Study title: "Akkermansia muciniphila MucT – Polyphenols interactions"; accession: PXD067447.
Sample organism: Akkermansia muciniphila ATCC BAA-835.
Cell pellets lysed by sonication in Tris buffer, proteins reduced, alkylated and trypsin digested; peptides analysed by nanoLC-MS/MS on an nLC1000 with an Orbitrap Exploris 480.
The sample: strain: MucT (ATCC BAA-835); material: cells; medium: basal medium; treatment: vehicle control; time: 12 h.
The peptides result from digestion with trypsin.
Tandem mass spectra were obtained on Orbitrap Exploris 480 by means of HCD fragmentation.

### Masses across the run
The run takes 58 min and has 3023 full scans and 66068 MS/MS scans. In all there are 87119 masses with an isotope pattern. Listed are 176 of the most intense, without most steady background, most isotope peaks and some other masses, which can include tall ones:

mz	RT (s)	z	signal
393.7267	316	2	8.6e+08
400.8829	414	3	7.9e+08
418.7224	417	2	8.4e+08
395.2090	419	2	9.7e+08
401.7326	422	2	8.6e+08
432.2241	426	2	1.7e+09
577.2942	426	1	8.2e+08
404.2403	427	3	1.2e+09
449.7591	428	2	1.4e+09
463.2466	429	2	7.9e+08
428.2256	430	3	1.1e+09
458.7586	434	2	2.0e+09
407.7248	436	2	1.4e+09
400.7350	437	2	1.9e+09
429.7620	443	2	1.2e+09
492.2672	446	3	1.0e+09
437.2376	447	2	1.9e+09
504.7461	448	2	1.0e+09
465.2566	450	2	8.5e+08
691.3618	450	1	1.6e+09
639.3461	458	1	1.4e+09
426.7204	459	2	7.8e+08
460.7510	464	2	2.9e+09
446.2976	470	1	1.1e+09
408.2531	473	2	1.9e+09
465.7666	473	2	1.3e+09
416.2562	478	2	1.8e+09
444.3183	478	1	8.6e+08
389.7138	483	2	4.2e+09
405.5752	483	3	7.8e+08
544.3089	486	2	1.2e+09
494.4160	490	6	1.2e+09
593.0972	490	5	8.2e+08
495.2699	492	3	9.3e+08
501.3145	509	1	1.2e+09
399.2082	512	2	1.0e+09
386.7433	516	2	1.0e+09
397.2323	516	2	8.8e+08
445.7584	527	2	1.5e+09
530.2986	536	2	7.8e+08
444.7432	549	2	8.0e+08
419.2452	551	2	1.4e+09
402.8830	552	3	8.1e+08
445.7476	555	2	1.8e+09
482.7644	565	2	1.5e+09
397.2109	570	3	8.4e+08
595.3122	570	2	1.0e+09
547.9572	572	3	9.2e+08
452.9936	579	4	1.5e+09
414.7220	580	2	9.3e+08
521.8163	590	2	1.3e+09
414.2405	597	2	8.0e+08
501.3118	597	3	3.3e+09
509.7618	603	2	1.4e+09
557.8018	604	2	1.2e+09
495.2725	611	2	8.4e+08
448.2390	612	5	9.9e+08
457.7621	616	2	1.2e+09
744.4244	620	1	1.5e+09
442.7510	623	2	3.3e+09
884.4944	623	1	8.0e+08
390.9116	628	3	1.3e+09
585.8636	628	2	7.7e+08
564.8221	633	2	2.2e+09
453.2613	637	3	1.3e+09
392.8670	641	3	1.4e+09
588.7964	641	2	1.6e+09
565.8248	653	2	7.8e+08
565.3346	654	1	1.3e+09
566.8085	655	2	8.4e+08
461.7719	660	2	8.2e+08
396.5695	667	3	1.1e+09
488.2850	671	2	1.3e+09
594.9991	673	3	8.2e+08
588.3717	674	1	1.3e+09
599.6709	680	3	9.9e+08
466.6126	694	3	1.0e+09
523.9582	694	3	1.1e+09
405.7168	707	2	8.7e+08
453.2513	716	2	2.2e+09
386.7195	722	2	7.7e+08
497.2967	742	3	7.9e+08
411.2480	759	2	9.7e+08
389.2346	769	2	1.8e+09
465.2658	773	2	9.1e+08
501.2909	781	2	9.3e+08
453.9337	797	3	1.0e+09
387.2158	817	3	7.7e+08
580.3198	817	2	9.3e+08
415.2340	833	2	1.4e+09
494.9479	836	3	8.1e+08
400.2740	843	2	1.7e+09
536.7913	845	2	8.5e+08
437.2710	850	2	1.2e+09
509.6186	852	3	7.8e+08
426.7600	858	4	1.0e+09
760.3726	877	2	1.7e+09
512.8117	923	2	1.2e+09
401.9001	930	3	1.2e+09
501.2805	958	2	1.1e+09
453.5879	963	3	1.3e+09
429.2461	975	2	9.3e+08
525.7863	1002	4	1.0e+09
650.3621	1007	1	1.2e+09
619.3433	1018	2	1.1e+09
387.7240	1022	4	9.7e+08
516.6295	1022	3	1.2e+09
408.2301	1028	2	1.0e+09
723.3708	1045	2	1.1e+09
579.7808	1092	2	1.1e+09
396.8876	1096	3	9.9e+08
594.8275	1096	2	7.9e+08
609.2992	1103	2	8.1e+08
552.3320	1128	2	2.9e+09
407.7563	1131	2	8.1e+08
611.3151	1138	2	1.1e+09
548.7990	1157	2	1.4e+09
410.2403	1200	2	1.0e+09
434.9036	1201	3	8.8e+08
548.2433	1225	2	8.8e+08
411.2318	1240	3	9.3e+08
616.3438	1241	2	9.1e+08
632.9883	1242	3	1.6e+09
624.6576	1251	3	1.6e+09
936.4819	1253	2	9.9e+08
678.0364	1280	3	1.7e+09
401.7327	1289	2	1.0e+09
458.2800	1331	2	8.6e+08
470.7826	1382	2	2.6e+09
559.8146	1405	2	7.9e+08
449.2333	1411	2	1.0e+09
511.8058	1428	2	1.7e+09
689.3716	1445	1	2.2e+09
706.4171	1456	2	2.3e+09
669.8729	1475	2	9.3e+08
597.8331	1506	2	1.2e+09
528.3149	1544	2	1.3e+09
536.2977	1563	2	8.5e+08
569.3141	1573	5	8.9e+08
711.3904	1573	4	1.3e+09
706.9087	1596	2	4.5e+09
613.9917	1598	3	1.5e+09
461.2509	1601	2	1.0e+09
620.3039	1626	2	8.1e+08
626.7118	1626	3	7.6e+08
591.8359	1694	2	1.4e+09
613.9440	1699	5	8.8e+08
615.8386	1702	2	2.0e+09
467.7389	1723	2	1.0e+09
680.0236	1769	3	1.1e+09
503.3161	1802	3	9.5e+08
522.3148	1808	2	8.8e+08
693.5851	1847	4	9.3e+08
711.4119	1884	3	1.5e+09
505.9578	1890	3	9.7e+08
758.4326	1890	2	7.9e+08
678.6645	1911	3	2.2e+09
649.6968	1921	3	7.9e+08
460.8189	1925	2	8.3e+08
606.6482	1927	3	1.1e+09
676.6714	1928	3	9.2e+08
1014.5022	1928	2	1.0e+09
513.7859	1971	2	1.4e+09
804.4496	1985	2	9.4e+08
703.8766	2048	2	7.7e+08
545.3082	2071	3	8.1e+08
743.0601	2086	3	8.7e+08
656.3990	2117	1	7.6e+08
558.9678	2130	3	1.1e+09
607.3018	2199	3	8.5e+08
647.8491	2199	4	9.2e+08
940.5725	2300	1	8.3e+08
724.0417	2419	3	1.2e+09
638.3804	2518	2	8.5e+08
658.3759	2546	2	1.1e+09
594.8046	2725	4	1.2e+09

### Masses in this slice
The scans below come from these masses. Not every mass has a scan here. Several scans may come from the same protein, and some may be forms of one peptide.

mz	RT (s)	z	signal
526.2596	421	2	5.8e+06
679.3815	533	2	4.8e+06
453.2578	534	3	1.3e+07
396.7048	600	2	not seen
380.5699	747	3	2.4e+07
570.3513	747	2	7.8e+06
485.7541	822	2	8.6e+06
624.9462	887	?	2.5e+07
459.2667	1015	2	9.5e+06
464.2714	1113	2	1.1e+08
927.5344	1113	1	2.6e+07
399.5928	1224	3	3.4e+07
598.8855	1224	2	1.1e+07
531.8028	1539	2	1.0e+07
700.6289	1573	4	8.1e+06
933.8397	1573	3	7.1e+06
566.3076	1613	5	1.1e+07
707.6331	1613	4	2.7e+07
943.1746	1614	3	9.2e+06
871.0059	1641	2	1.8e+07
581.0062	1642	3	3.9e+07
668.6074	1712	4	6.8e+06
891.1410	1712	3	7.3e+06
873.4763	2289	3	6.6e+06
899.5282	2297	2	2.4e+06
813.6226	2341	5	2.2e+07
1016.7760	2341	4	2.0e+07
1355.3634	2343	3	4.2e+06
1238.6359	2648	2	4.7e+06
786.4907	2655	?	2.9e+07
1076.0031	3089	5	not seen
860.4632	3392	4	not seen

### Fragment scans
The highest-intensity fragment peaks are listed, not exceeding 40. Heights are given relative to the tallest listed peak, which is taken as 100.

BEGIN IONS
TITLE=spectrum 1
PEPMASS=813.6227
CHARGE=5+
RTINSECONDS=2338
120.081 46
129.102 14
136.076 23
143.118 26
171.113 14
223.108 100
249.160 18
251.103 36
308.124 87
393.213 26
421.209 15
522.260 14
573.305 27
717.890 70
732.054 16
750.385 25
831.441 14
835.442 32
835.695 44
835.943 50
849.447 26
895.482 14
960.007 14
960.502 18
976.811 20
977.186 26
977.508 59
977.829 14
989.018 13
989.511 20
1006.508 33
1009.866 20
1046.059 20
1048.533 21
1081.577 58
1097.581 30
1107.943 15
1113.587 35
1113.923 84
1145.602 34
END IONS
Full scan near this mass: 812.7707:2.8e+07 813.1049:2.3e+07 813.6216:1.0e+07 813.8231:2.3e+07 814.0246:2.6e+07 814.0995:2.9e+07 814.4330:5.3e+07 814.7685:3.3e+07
Peak assignments: y6 (750.385); y7 (849.447); y8 (977.508); y9 (1048.533); y10 (1145.602); y10++ (573.305); y28+++ (1009.866); y31+++ (1113.587); b2 (251.103); b3 (308.124); b4 (421.209); b5 (522.260); y1-H2O (129.102); y7-H2O (831.441); a2 (223.108); a4 (393.213); internal GI-CO (143.118); internal GI (171.113); F immonium (120.081); Y immonium (136.076); y31+++ M+1 (1113.923)
Suggested sequence: SYGITGFPTLVFADAQGRPVHTVVGYANPAQVMQDTKK (0.90)
Protein: Thioredoxin domain-containing protein (Amuc_1484, B2UL33)

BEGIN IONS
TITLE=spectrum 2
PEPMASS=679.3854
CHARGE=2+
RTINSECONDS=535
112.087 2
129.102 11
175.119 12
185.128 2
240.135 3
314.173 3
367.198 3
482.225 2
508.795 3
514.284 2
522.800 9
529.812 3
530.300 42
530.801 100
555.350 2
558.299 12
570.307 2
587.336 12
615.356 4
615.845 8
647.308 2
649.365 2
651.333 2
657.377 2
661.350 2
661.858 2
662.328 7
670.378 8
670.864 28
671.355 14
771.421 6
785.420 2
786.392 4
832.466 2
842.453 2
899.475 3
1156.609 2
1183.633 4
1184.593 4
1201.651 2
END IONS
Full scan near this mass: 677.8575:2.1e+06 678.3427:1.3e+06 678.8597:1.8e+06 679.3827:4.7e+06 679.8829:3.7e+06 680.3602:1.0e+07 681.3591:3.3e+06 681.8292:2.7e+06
Peak assignments: y1 (175.119); y4 (587.336); y8++ (522.800); b2 (185.128); b3 (314.173); b5 (555.350); b7 (771.421); b8 (899.475); b9++ (514.284); b10 (1183.633); y4-NH3 (570.307); y6-NH3 (786.392); y9-NH3 (1156.609); parent-H2O++ (670.378); parent-NH3++ (670.864); R-NH3 immonium (112.087)
Suggested sequence: LAEKLTDQQRR (0.99)
Protein: Thioredoxin domain-containing protein (Amuc_1484, B2UL33)

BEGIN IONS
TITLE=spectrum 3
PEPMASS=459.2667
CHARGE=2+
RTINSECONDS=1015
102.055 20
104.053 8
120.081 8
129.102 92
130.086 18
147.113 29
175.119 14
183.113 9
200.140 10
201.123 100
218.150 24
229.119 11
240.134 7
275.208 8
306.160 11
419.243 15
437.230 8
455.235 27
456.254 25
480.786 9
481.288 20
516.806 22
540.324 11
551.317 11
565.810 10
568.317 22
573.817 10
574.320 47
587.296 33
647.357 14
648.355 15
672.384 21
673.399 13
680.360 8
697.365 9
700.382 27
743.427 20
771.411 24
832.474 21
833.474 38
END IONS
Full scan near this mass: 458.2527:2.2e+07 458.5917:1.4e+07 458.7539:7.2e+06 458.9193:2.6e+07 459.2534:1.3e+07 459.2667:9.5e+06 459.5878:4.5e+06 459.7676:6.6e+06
Peak assignments: y1 (147.113); y2 (218.150); b4 (456.254); b5 (587.296); b6 (700.382); b7 (771.411); y1-H2O (129.102); y1-NH3 (130.086); y2-H2O (200.140); y2-NH3 (201.123); a6 (672.384); a7 (743.427); E immonium (102.055); M immonium (104.053)
Suggested sequence: RGLEMLAK (0.95)
Protein: Phospholipid/glycerol acyltransferase (Amuc_0339, B2UMX2)
Another precursor seems to contribute: NRPSLEEFEKK (3+), giving y2 (275.208); b4 (455.235); y4 (551.317); b5 (568.317); y5 (680.360); b6 (697.365)

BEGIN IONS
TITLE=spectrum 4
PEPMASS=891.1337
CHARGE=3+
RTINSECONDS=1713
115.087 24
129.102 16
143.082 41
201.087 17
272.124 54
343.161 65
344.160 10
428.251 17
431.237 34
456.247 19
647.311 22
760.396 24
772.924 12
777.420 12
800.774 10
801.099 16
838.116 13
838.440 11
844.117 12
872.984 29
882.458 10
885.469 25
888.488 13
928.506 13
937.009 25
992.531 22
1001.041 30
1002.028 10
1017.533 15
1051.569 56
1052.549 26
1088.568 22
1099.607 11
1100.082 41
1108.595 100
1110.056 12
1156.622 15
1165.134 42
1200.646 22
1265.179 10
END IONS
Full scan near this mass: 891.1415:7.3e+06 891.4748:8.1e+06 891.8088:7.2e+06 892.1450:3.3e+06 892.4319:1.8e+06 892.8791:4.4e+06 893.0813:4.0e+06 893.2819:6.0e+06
Peak assignments: y3 (431.237); y5 (647.311); y6 (760.396); y7 (888.488); y8 (1017.533); y9 (1088.568); y13++ (772.924); y15++ (872.984); y16++ (937.009); y17++ (1001.041); y18++ (1051.569); y19++ (1108.595); y20++ (1165.134); y21++ (1200.646); y22++ (1265.179); b2 (143.082); b3 (272.124); b4 (343.161); b5 (456.247); y16-NH3++ (928.506); y17-NH3++ (992.531); y19-NH3++ (1100.082); y20-NH3++ (1156.622); a2 (115.087); a5 (428.251); parent-NH3+++ (885.469); internal AE (201.087)
Suggested sequence: AAEALNTQQSLTNKLAEKLTDQQR (0.90)
Protein: Thioredoxin domain-containing protein (Amuc_1484, B2UL33)

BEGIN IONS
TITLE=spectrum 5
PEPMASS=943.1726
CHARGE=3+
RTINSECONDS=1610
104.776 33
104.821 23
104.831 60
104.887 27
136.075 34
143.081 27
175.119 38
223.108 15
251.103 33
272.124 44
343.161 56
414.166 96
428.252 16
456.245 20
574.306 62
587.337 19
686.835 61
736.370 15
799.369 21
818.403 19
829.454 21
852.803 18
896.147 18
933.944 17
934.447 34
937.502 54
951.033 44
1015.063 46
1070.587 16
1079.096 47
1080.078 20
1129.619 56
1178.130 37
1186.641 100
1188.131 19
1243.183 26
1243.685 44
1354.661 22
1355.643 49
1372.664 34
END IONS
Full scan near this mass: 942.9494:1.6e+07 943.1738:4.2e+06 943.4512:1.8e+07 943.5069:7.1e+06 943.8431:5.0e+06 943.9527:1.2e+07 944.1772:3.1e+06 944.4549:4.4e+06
Relative to scan 4, this peptide measures about 156.12 Da heavier. Recurring here: scan 4's b2, b3, b4 and b5. Moved by the same mass, divided by the ion's charge: that scan's y15++ to 951.033 (y16++ here), y16++ to 1015.063 (y17++ here), y17++ to 1079.096 (y18++ here), y18++ to 1129.619 (y19++ here), y19++ to 1186.641 (y20++ here).
Peak assignments: y1 (175.119); y4 (587.337); y16++ (951.033); y17++ (1015.063); y18++ (1079.096); y19++ (1129.619); y20++ (1186.641); y21++ (1243.183); y22+++ (852.803); b2 (143.081); b3 (272.124); b4 (343.161); b5 (456.245); y18-NH3++ (1070.587); y20-NH3++ (1178.130); a5 (428.252); parent-NH3+++ (937.502); y21++ M+1 (1243.685)
Suggested sequence: AAEALNTQQSLTNKLAEKLTDQQRR (0.90)
Protein: Thioredoxin domain-containing protein (Amuc_1484, B2UL33)

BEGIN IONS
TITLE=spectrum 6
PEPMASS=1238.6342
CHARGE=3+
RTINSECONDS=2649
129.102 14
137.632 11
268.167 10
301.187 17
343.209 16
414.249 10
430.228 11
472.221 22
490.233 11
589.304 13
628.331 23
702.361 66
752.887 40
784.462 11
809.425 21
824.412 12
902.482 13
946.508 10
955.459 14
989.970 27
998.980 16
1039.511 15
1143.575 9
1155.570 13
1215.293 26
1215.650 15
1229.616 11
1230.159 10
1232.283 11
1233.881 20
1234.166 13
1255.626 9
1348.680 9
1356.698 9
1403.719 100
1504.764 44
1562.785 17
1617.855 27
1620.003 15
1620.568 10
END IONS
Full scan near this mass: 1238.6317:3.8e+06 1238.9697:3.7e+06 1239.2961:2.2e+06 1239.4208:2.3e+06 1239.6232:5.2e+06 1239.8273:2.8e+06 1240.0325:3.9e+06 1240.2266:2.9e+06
Peak assignments: -
Suggested sequence: no confident match

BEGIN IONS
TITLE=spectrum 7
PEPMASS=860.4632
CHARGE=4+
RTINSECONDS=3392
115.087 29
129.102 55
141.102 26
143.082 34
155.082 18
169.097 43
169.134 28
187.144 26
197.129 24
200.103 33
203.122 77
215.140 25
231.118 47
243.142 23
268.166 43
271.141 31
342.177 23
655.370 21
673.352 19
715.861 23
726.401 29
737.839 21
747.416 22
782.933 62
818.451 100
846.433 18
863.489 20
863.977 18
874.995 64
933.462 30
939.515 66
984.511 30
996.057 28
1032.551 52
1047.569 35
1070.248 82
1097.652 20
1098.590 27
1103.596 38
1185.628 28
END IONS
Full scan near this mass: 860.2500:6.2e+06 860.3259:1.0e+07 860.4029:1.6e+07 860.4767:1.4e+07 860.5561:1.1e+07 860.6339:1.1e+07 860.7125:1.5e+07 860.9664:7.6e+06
Peak assignments: y13++ (747.416); y14++ (782.933); y15++ (818.451); y16++ (874.995); y17++ (939.515); y18++ (996.057); y19++ (1047.569); y28+++ (1032.551); y29+++ (1070.248); b2 (231.118); b13-H2O++ (715.861); a2 (203.122); internal AA-CO (115.087); internal AA (143.082); internal TL-CO (187.144); internal TL-H2O (197.129); internal TL (215.140)
Suggested sequence: MVINTLRELSSTCLEIAASIGRDAILNHLER (0.90)
Protein: Phospholipid/glycerol acyltransferase (Amuc_0339, B2UMX2)

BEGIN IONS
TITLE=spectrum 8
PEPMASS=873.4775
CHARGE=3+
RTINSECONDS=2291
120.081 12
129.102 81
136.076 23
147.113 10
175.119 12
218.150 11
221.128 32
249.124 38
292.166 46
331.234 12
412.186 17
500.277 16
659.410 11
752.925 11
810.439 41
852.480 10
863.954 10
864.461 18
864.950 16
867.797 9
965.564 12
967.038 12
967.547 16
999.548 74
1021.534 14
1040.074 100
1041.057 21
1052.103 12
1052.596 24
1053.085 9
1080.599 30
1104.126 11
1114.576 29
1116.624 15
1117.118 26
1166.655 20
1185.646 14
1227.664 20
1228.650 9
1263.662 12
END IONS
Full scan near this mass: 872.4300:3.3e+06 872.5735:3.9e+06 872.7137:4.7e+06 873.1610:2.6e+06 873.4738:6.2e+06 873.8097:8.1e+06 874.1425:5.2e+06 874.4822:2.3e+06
Peak assignments: y1 (147.113); y2 (218.150); y3 (331.234); y7 (659.410); y10 (999.548); y10++ (500.277); y11 (1114.576); y12 (1227.664); y20++ (1040.074); y21++ (1104.126); y22++ (1185.646); b2 (249.124); b3 (412.186); b9 (1021.534); b11 (1263.662); b13++ (752.925); b14++ (810.439); y1-H2O (129.102); a2 (221.128); parent-NH3+++ (867.797); internal YK (292.166); F immonium (120.081); Y immonium (136.076)
Suggested sequence: TFYKPALAELEKLDPQDASGILAK (0.99)
Protein: Thioredoxin domain-containing protein (Amuc_1484, B2UL33)

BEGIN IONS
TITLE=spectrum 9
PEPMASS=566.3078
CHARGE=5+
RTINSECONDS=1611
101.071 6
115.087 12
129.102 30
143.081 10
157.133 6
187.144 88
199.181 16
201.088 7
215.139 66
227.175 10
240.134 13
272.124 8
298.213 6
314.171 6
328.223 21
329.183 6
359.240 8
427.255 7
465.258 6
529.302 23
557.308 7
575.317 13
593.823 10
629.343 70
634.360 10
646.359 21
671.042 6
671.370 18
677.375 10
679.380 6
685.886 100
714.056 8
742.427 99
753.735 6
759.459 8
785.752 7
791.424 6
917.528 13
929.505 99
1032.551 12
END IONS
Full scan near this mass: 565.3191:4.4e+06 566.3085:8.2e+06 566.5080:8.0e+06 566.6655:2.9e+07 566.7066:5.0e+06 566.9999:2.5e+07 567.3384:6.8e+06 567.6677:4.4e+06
Peak assignments: y11++ (679.380); y16+++ (634.360); y20+++ (791.424); b2 (143.081); b3 (272.124); a2 (115.087); Q immonium (101.071)
Suggested sequence: AAEALNTQQSLTNKLAEKLTDQQRR (0.60)
Protein: Thioredoxin domain-containing protein (Amuc_1484, B2UL33), if the peptide is right

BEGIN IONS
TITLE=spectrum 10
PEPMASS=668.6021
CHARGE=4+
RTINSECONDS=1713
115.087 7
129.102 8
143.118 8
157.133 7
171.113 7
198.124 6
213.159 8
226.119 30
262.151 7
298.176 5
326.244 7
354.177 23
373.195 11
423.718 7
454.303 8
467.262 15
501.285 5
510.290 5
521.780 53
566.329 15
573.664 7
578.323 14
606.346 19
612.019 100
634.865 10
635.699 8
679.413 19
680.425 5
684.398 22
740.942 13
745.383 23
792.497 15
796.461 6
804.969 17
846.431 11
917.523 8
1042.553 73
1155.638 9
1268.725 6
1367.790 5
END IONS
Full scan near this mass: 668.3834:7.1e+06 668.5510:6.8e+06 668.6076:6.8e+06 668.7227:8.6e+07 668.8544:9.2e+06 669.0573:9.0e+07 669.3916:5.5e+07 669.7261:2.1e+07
Peak assignments: y18-H2O++ (1042.553); a2 (115.087)
Suggested sequence: AAEALNTQQSLTNKLAEKLTDQQR (0.55)
Protein: Thioredoxin domain-containing protein (Amuc_1484, B2UL33), if the peptide is right

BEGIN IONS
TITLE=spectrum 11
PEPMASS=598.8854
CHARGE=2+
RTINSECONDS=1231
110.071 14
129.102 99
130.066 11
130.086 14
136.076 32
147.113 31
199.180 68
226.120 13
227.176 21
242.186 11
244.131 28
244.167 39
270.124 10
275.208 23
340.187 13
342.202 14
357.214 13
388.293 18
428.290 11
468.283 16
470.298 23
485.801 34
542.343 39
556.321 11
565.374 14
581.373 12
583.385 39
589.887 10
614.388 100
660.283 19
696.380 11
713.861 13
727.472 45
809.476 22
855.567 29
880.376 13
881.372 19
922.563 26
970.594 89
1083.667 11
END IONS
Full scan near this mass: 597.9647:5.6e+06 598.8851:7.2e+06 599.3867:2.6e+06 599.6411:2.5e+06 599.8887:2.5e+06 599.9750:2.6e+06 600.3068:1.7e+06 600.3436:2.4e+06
Peak assignments: y1 (147.113); y2 (275.208); y3 (388.293); y5 (614.388); y6 (727.472); y7 (855.567); y7++ (428.290); y8 (970.594); y8++ (485.801); y9 (1083.667); y9++ (542.343); b2 (227.176); b3 (342.202); b4 (470.298); b5 (583.385); b7 (809.476); b8 (922.563); y1-H2O (129.102); y1-NH3 (130.086); b5-H2O (565.374); a2 (199.180); internal KL (242.186); internal DK (244.131); internal LPE (340.187); internal LDK (357.214); internal KLPE (468.283)
Suggested sequence: LLDKLPEIKK (0.99)
Protein: Thioredoxin domain-containing protein (Amuc_1484, B2UL33)

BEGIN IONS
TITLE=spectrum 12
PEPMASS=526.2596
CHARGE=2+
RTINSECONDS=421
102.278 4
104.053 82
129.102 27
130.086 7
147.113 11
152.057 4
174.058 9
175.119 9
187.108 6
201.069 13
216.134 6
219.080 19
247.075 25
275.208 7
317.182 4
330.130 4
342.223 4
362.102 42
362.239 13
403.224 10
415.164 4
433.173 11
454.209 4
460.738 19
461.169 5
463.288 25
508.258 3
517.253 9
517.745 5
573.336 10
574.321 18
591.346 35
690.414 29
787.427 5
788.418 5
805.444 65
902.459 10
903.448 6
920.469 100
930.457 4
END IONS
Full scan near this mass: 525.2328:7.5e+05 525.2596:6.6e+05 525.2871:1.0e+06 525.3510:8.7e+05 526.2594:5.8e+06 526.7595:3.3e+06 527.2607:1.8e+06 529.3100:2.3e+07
Peak assignments: y1 (147.113); y2 (275.208); y3 (362.239); y4 (463.288); y5 (591.346); y6 (690.414); y7 (805.444); y7++ (403.224); y8 (920.469); y8++ (460.738); b2 (247.075); b3 (362.102); b4 (461.169); y1-H2O (129.102); y1-NH3 (130.086); y5-H2O (573.336); y5-NH3 (574.321); y7-H2O (787.427); y7-NH3 (788.418); y8-H2O (902.459); y8-NH3 (903.448); a2 (219.080); a4 (433.173); parent-H2O++ (517.253); parent-NH3++ (517.745); internal SK (216.134); internal TSK (317.182); internal DDV (330.130); M immonium (104.053)
Suggested sequence: MDDVQTSKK (0.99)
Protein: Phospholipid/glycerol acyltransferase (Amuc_0339, B2UMX2)

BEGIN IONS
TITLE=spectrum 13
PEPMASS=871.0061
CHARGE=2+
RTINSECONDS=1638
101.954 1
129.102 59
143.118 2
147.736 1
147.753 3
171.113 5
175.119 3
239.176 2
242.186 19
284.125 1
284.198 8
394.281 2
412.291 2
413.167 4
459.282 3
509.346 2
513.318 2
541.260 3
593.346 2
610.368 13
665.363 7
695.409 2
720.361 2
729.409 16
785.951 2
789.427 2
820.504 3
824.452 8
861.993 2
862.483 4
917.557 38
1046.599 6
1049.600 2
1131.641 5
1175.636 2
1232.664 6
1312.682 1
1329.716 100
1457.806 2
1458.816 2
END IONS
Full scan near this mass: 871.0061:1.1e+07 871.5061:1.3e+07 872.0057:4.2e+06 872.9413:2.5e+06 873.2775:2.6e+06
Peak assignments: y1 (175.119); y5 (513.318); y6 (610.368); y8 (820.504); y9 (917.557); y9++ (459.282); y10 (1046.599); y11 (1175.636); y12 (1232.664); y13 (1329.716); y13++ (665.363); y14 (1457.806); y14++ (729.409); y15++ (785.951); b2 (171.113); b3 (284.198); b4 (412.291); b5 (509.346); b7 (695.409); b8 (824.452); b11 (1131.641); y6-NH3 (593.346); y13-NH3 (1312.682); b4-H2O (394.281); a2 (143.118); parent-H2O++ (861.993); parent-NH3++ (862.483); internal LK (242.186); internal PGE (284.125); internal PGEE (413.167); y14 M+1 (1458.816)
Suggested sequence: GLLKPGEEPPLPPGAIR (0.99)
Protein: Thioredoxin domain-containing protein (Amuc_1484, B2UL33)

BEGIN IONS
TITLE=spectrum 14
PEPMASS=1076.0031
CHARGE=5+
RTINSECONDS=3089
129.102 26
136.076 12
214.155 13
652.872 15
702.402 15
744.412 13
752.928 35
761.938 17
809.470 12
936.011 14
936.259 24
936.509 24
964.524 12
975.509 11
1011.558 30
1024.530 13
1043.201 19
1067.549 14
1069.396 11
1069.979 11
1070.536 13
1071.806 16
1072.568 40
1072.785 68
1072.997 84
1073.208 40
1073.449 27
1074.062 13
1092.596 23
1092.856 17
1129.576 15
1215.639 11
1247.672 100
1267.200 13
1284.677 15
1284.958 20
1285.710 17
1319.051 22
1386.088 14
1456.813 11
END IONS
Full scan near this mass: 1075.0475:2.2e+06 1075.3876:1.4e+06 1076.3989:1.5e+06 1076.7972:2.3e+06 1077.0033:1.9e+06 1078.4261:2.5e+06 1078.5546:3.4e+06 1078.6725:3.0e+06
Peak assignments: -
Suggested sequence: none found

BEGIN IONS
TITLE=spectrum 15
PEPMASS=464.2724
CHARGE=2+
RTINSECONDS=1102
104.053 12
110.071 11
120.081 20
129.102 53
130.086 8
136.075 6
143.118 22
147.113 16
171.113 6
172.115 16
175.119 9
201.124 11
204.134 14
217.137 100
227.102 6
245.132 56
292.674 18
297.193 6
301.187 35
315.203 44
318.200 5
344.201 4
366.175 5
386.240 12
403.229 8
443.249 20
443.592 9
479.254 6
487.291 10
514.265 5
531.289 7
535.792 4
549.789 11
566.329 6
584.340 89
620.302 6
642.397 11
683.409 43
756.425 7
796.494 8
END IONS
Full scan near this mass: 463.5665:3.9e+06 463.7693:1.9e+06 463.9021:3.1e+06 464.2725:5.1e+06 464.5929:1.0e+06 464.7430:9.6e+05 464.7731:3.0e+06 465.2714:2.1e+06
Peak assignments: y1 (147.113); y3 (315.203); y4 (386.240); y5 (487.291); y6 (584.340); y6++ (292.674); y7 (683.409); y8 (796.494); b2 (245.132); b3 (344.201); y1-H2O (129.102); y1-NH3 (130.086); y2-NH3 (201.124); y3-H2O (297.193); y6-H2O (566.329); a2 (217.137); M immonium (104.053)
Suggested sequence: MIVPTAPAK (0.99)
Protein: Thioredoxin domain-containing protein (Amuc_1484, B2UL33)

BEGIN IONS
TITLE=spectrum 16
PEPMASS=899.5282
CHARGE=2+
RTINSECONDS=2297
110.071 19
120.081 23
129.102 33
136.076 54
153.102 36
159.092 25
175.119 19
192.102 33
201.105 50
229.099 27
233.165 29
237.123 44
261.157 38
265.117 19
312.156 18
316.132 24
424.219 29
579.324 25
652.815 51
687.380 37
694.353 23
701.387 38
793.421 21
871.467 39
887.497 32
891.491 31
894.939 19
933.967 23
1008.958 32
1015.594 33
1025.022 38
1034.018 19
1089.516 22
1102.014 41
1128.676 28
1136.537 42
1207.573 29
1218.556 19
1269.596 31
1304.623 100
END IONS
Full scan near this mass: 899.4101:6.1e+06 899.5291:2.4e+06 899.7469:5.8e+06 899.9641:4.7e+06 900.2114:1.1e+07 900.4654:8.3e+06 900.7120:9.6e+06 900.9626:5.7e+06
Peak assignments: y1 (175.119); y6 (687.380); y8 (887.497); y9 (1015.594); y10 (1128.676); b3-H2O (312.156)
Suggested sequence: DTLVQLLKTVPQSSIR (0.90)
Protein: Thioredoxin domain-containing protein (Amuc_1484, B2UL33)

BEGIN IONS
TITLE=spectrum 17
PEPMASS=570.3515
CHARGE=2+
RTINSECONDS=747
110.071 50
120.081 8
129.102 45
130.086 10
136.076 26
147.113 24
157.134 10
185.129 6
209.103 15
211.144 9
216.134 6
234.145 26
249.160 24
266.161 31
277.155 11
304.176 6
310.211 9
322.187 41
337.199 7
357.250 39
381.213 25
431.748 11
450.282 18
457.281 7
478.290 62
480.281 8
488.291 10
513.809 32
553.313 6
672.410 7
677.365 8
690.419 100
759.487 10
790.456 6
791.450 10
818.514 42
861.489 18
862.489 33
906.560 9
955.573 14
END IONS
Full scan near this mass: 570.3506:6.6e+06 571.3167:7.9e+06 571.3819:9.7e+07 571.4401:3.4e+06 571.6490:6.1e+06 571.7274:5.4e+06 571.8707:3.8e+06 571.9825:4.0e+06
Peak assignments: y1 (147.113); y2 (234.145); y3 (381.213); y4 (480.281); y6 (690.419); y7 (818.514); y8 (955.573); y8++ (478.290); y9++ (513.809); b2 (185.129); b3 (322.187); b4 (450.282); b7 (759.487); b8 (906.560); y1-H2O (129.102); y1-NH3 (130.086); y2-H2O (216.134); y6-H2O (672.410); y6-NH3++ (337.199); b3-H2O (304.176); b9-H2O++ (488.291); a2 (157.134); internal AH (209.103); internal PL (211.144); internal HK (266.161); internal PLV (310.211); internal PLVF (457.281); H immonium (110.071); F immonium (120.081)
Suggested sequence: IAHKPLVFSK (0.99)
Protein: Phospholipid/glycerol acyltransferase (Amuc_0339, B2UMX2)

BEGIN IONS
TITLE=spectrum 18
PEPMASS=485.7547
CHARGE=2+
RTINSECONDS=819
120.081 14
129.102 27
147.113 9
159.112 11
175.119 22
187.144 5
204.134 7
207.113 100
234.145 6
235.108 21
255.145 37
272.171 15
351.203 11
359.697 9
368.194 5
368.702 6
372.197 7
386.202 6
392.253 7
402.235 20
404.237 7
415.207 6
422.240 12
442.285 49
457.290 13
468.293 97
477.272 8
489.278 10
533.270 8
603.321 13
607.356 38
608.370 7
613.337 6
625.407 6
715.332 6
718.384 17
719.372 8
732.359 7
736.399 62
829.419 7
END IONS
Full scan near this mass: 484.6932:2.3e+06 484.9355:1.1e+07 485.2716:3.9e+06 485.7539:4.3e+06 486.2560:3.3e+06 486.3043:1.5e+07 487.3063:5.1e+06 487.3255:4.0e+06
Peak assignments: y1 (147.113); y2 (204.134); y3 (351.203); y4 (422.240); y6 (607.356); y7 (736.399); y7++ (368.702); b2 (235.108); y1-H2O (129.102); y7-H2O (718.384); y7-NH3 (719.372); y7-H2O++ (359.697); a2 (207.113); internal EGKA (386.202); F immonium (120.081)
Suggested sequence: SFEGKAFGK (0.99)
Protein: Thioredoxin domain-containing protein (Amuc_1484, B2UL33)

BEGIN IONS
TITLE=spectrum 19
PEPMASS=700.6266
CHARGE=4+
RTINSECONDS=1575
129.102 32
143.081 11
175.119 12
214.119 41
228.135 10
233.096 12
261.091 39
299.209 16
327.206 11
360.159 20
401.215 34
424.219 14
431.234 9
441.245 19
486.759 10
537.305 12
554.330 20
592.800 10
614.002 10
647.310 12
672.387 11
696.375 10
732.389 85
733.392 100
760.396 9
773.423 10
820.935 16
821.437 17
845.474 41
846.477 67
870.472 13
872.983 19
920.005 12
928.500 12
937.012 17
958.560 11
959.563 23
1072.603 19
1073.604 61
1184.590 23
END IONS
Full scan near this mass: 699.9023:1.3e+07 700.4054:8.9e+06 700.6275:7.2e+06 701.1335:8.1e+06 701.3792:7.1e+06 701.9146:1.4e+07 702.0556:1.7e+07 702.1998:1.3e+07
Compared with scan 4, the neutral mass is about 128.10 Da heavier. Shared peaks include that scan's y3, y5, y6, y15++ and y16++.
Peak assignments: y1 (175.119); y3 (431.234); y5 (647.310); y6 (760.396); y15++ (872.983); y16++ (937.012); y16-NH3++ (928.500); parent-NH3++++ (696.375)
Suggested sequence: KAAEALNTQQSLTNKLAEKLTDQQR (0.90)
Protein: Thioredoxin domain-containing protein (Amuc_1484, B2UL33)

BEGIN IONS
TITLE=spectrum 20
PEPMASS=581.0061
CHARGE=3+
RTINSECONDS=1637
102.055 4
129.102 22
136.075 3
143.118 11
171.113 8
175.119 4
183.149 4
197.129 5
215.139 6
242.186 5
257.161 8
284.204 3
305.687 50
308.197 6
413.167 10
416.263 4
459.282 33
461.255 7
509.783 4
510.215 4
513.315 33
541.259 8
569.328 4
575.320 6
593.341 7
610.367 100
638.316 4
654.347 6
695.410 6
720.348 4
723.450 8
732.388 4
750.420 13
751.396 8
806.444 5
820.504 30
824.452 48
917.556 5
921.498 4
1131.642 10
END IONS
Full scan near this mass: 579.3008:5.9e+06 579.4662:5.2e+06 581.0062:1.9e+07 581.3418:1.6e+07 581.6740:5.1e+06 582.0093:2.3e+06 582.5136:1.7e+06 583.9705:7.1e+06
Same neutral mass as scan 13, in a different charge state and at about the same time. Shared peaks include that scan's b8, b11, y1, y5, y6, y8, y9 and y9++.
Peak assignments: y1 (175.119); y4 (416.263); y5 (513.315); y5++ (257.161); y6 (610.367); y6++ (305.687); y7 (723.450); y8 (820.504); y9 (917.556); y9++ (459.282); b2 (171.113); b7 (695.410); b8 (824.452); b9 (921.498); b9++ (461.255); b10++ (509.783); b11 (1131.642); y6-NH3 (593.341); b8-H2O (806.444); a2 (143.118); internal LK (242.186); internal PPL (308.197); internal PGEE (413.167); E immonium (102.055)
Suggested sequence: GLLKPGEEPPLPPGAIR (0.99)
Protein: Thioredoxin domain-containing protein (Amuc_1484, B2UL33)

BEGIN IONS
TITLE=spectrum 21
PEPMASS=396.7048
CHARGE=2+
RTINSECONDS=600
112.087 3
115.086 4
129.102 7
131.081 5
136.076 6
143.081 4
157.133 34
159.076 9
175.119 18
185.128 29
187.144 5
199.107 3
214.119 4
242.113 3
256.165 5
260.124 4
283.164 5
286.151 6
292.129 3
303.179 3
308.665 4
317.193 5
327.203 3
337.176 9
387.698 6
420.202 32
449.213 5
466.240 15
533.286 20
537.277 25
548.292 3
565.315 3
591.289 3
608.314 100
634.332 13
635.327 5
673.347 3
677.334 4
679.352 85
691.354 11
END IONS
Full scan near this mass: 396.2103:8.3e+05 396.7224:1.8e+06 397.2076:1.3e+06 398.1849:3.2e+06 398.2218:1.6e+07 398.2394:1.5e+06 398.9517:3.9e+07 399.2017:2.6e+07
Peak assignments: y1 (175.119); y3 (317.193); y4 (420.202); y5 (533.286); y6 (634.332); y7 (691.354); b2 (159.076); b3 (260.124); y6-H2O++ (308.665); y7-H2O (673.347); y7-H2O++ (337.176); b3-H2O (242.113); a2 (131.081); parent-H2O++ (387.698); R-NH3 immonium (112.087)
Suggested sequence: TGTLCAAR (0.99)
Protein: Phospholipid/glycerol acyltransferase (Amuc_0339, B2UMX2)
Another precursor seems to contribute: IAAAYQR (2+), giving b2 (185.128); b3 (256.165); y2 (303.179); b4 (327.203); y3 (466.240); y4 (537.277); y5 (608.314); y6 (679.352)

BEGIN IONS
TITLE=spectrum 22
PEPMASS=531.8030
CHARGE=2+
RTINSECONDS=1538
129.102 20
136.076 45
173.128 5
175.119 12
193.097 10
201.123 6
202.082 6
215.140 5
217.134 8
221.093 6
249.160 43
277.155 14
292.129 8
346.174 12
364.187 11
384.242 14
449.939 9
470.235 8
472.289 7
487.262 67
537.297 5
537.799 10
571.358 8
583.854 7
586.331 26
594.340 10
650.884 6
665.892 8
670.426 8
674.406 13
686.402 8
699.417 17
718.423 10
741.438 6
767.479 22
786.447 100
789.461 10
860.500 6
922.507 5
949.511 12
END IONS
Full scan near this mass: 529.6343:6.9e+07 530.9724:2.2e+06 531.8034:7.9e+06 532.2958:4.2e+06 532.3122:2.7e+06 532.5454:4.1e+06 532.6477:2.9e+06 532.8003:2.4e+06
Peak assignments: y1 (175.119); y4 (487.262); y5 (586.331); y6 (699.417); y7 (786.447); y8 (949.511); b2 (277.155); b3 (364.187); y4-NH3 (470.235); b3-H2O (346.174); a2 (249.160); internal SL-CO (173.128); internal SL (201.123); Y immonium (136.076)
Suggested sequence: LYSLVPNTR (0.99)
Protein: Phospholipid/glycerol acyltransferase (Amuc_0339, B2UMX2)

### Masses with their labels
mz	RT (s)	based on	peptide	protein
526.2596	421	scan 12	MDDVQTSKK	Phospholipid/glycerol acyltransferase (B2UMX2)
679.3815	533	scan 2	LAEKLTDQQRR	Thioredoxin domain-containing protein (B2UL33)
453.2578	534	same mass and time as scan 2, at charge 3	LAEKLTDQQRR	Thioredoxin domain-containing protein (B2UL33)
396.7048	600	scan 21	TGTLCAAR	Phospholipid/glycerol acyltransferase (B2UMX2)
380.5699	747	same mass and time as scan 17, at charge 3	IAHKPLVFSK	Phospholipid/glycerol acyltransferase (B2UMX2)
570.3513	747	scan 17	IAHKPLVFSK	Phospholipid/glycerol acyltransferase (B2UMX2)
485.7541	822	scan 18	SFEGKAFGK	Thioredoxin domain-containing protein (B2UL33)
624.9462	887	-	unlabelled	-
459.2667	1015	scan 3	RGLEMLAK	Phospholipid/glycerol acyltransferase (B2UMX2)
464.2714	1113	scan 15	MIVPTAPAK	Thioredoxin domain-containing protein (B2UL33)
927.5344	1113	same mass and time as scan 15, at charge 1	MIVPTAPAK	Thioredoxin domain-containing protein (B2UL33)
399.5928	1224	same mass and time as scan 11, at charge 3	LLDKLPEIKK	Thioredoxin domain-containing protein (B2UL33)
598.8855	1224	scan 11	LLDKLPEIKK	Thioredoxin domain-containing protein (B2UL33)
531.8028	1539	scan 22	LYSLVPNTR	Phospholipid/glycerol acyltransferase (B2UMX2)
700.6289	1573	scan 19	KAAEALNTQQSLTNKLAEKLTDQQR	Thioredoxin domain-containing protein (B2UL33)
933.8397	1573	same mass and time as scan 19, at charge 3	KAAEALNTQQSLTNKLAEKLTDQQR	Thioredoxin domain-containing protein (B2UL33)
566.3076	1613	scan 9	AAEALNTQQSLTNKLAEKLTDQQRR (uncertain)	Thioredoxin domain-containing protein (B2UL33), if the peptide is right
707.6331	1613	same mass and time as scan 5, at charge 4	AAEALNTQQSLTNKLAEKLTDQQRR	Thioredoxin domain-containing protein (B2UL33)
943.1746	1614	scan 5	AAEALNTQQSLTNKLAEKLTDQQRR	Thioredoxin domain-containing protein (B2UL33)
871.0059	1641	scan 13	GLLKPGEEPPLPPGAIR	Thioredoxin domain-containing protein (B2UL33)
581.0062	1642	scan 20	GLLKPGEEPPLPPGAIR	Thioredoxin domain-containing protein (B2UL33)
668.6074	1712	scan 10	AAEALNTQQSLTNKLAEKLTDQQR (uncertain)	Thioredoxin domain-containing protein (B2UL33), if the peptide is right
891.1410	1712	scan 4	AAEALNTQQSLTNKLAEKLTDQQR	Thioredoxin domain-containing protein (B2UL33)
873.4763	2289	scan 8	TFYKPALAELEKLDPQDASGILAK	Thioredoxin domain-containing protein (B2UL33)
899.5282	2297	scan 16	DTLVQLLKTVPQSSIR	Thioredoxin domain-containing protein (B2UL33)
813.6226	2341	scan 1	SYGITGFPTLVFADAQGRPVHTVVGYANPAQVMQDTKK	Thioredoxin domain-containing protein (B2UL33)
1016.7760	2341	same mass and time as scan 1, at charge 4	SYGITGFPTLVFADAQGRPVHTVVGYANPAQVMQDTKK	Thioredoxin domain-containing protein (B2UL33)
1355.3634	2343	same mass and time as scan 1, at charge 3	SYGITGFPTLVFADAQGRPVHTVVGYANPAQVMQDTKK	Thioredoxin domain-containing protein (B2UL33)
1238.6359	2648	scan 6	unlabelled	-
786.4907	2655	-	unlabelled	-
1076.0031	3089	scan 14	unlabelled	-
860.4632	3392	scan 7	MVINTLRELSSTCLEIAASIGRDAILNHLER	Phospholipid/glycerol acyltransferase (B2UMX2)

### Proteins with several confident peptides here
- Scans 1, 2, 4, 5, 8, 11, 13, 15, 16, 18, 19 and 20: 11 peptides of Thioredoxin domain-containing protein (Amuc_1484, B2UL33). These scans cover residues 102-204, 290-308, 311-327 and 331-339 of its 339 residues. Scans 9 and 10 may belong here too.
- Scans 3, 7, 12, 17, 21 and 22: 6 peptides of Phospholipid/glycerol acyltransferase (Amuc_0339, B2UMX2). These scans cover residues 9-17, 547-562, 617-657 and 774-782 of its 888 residues.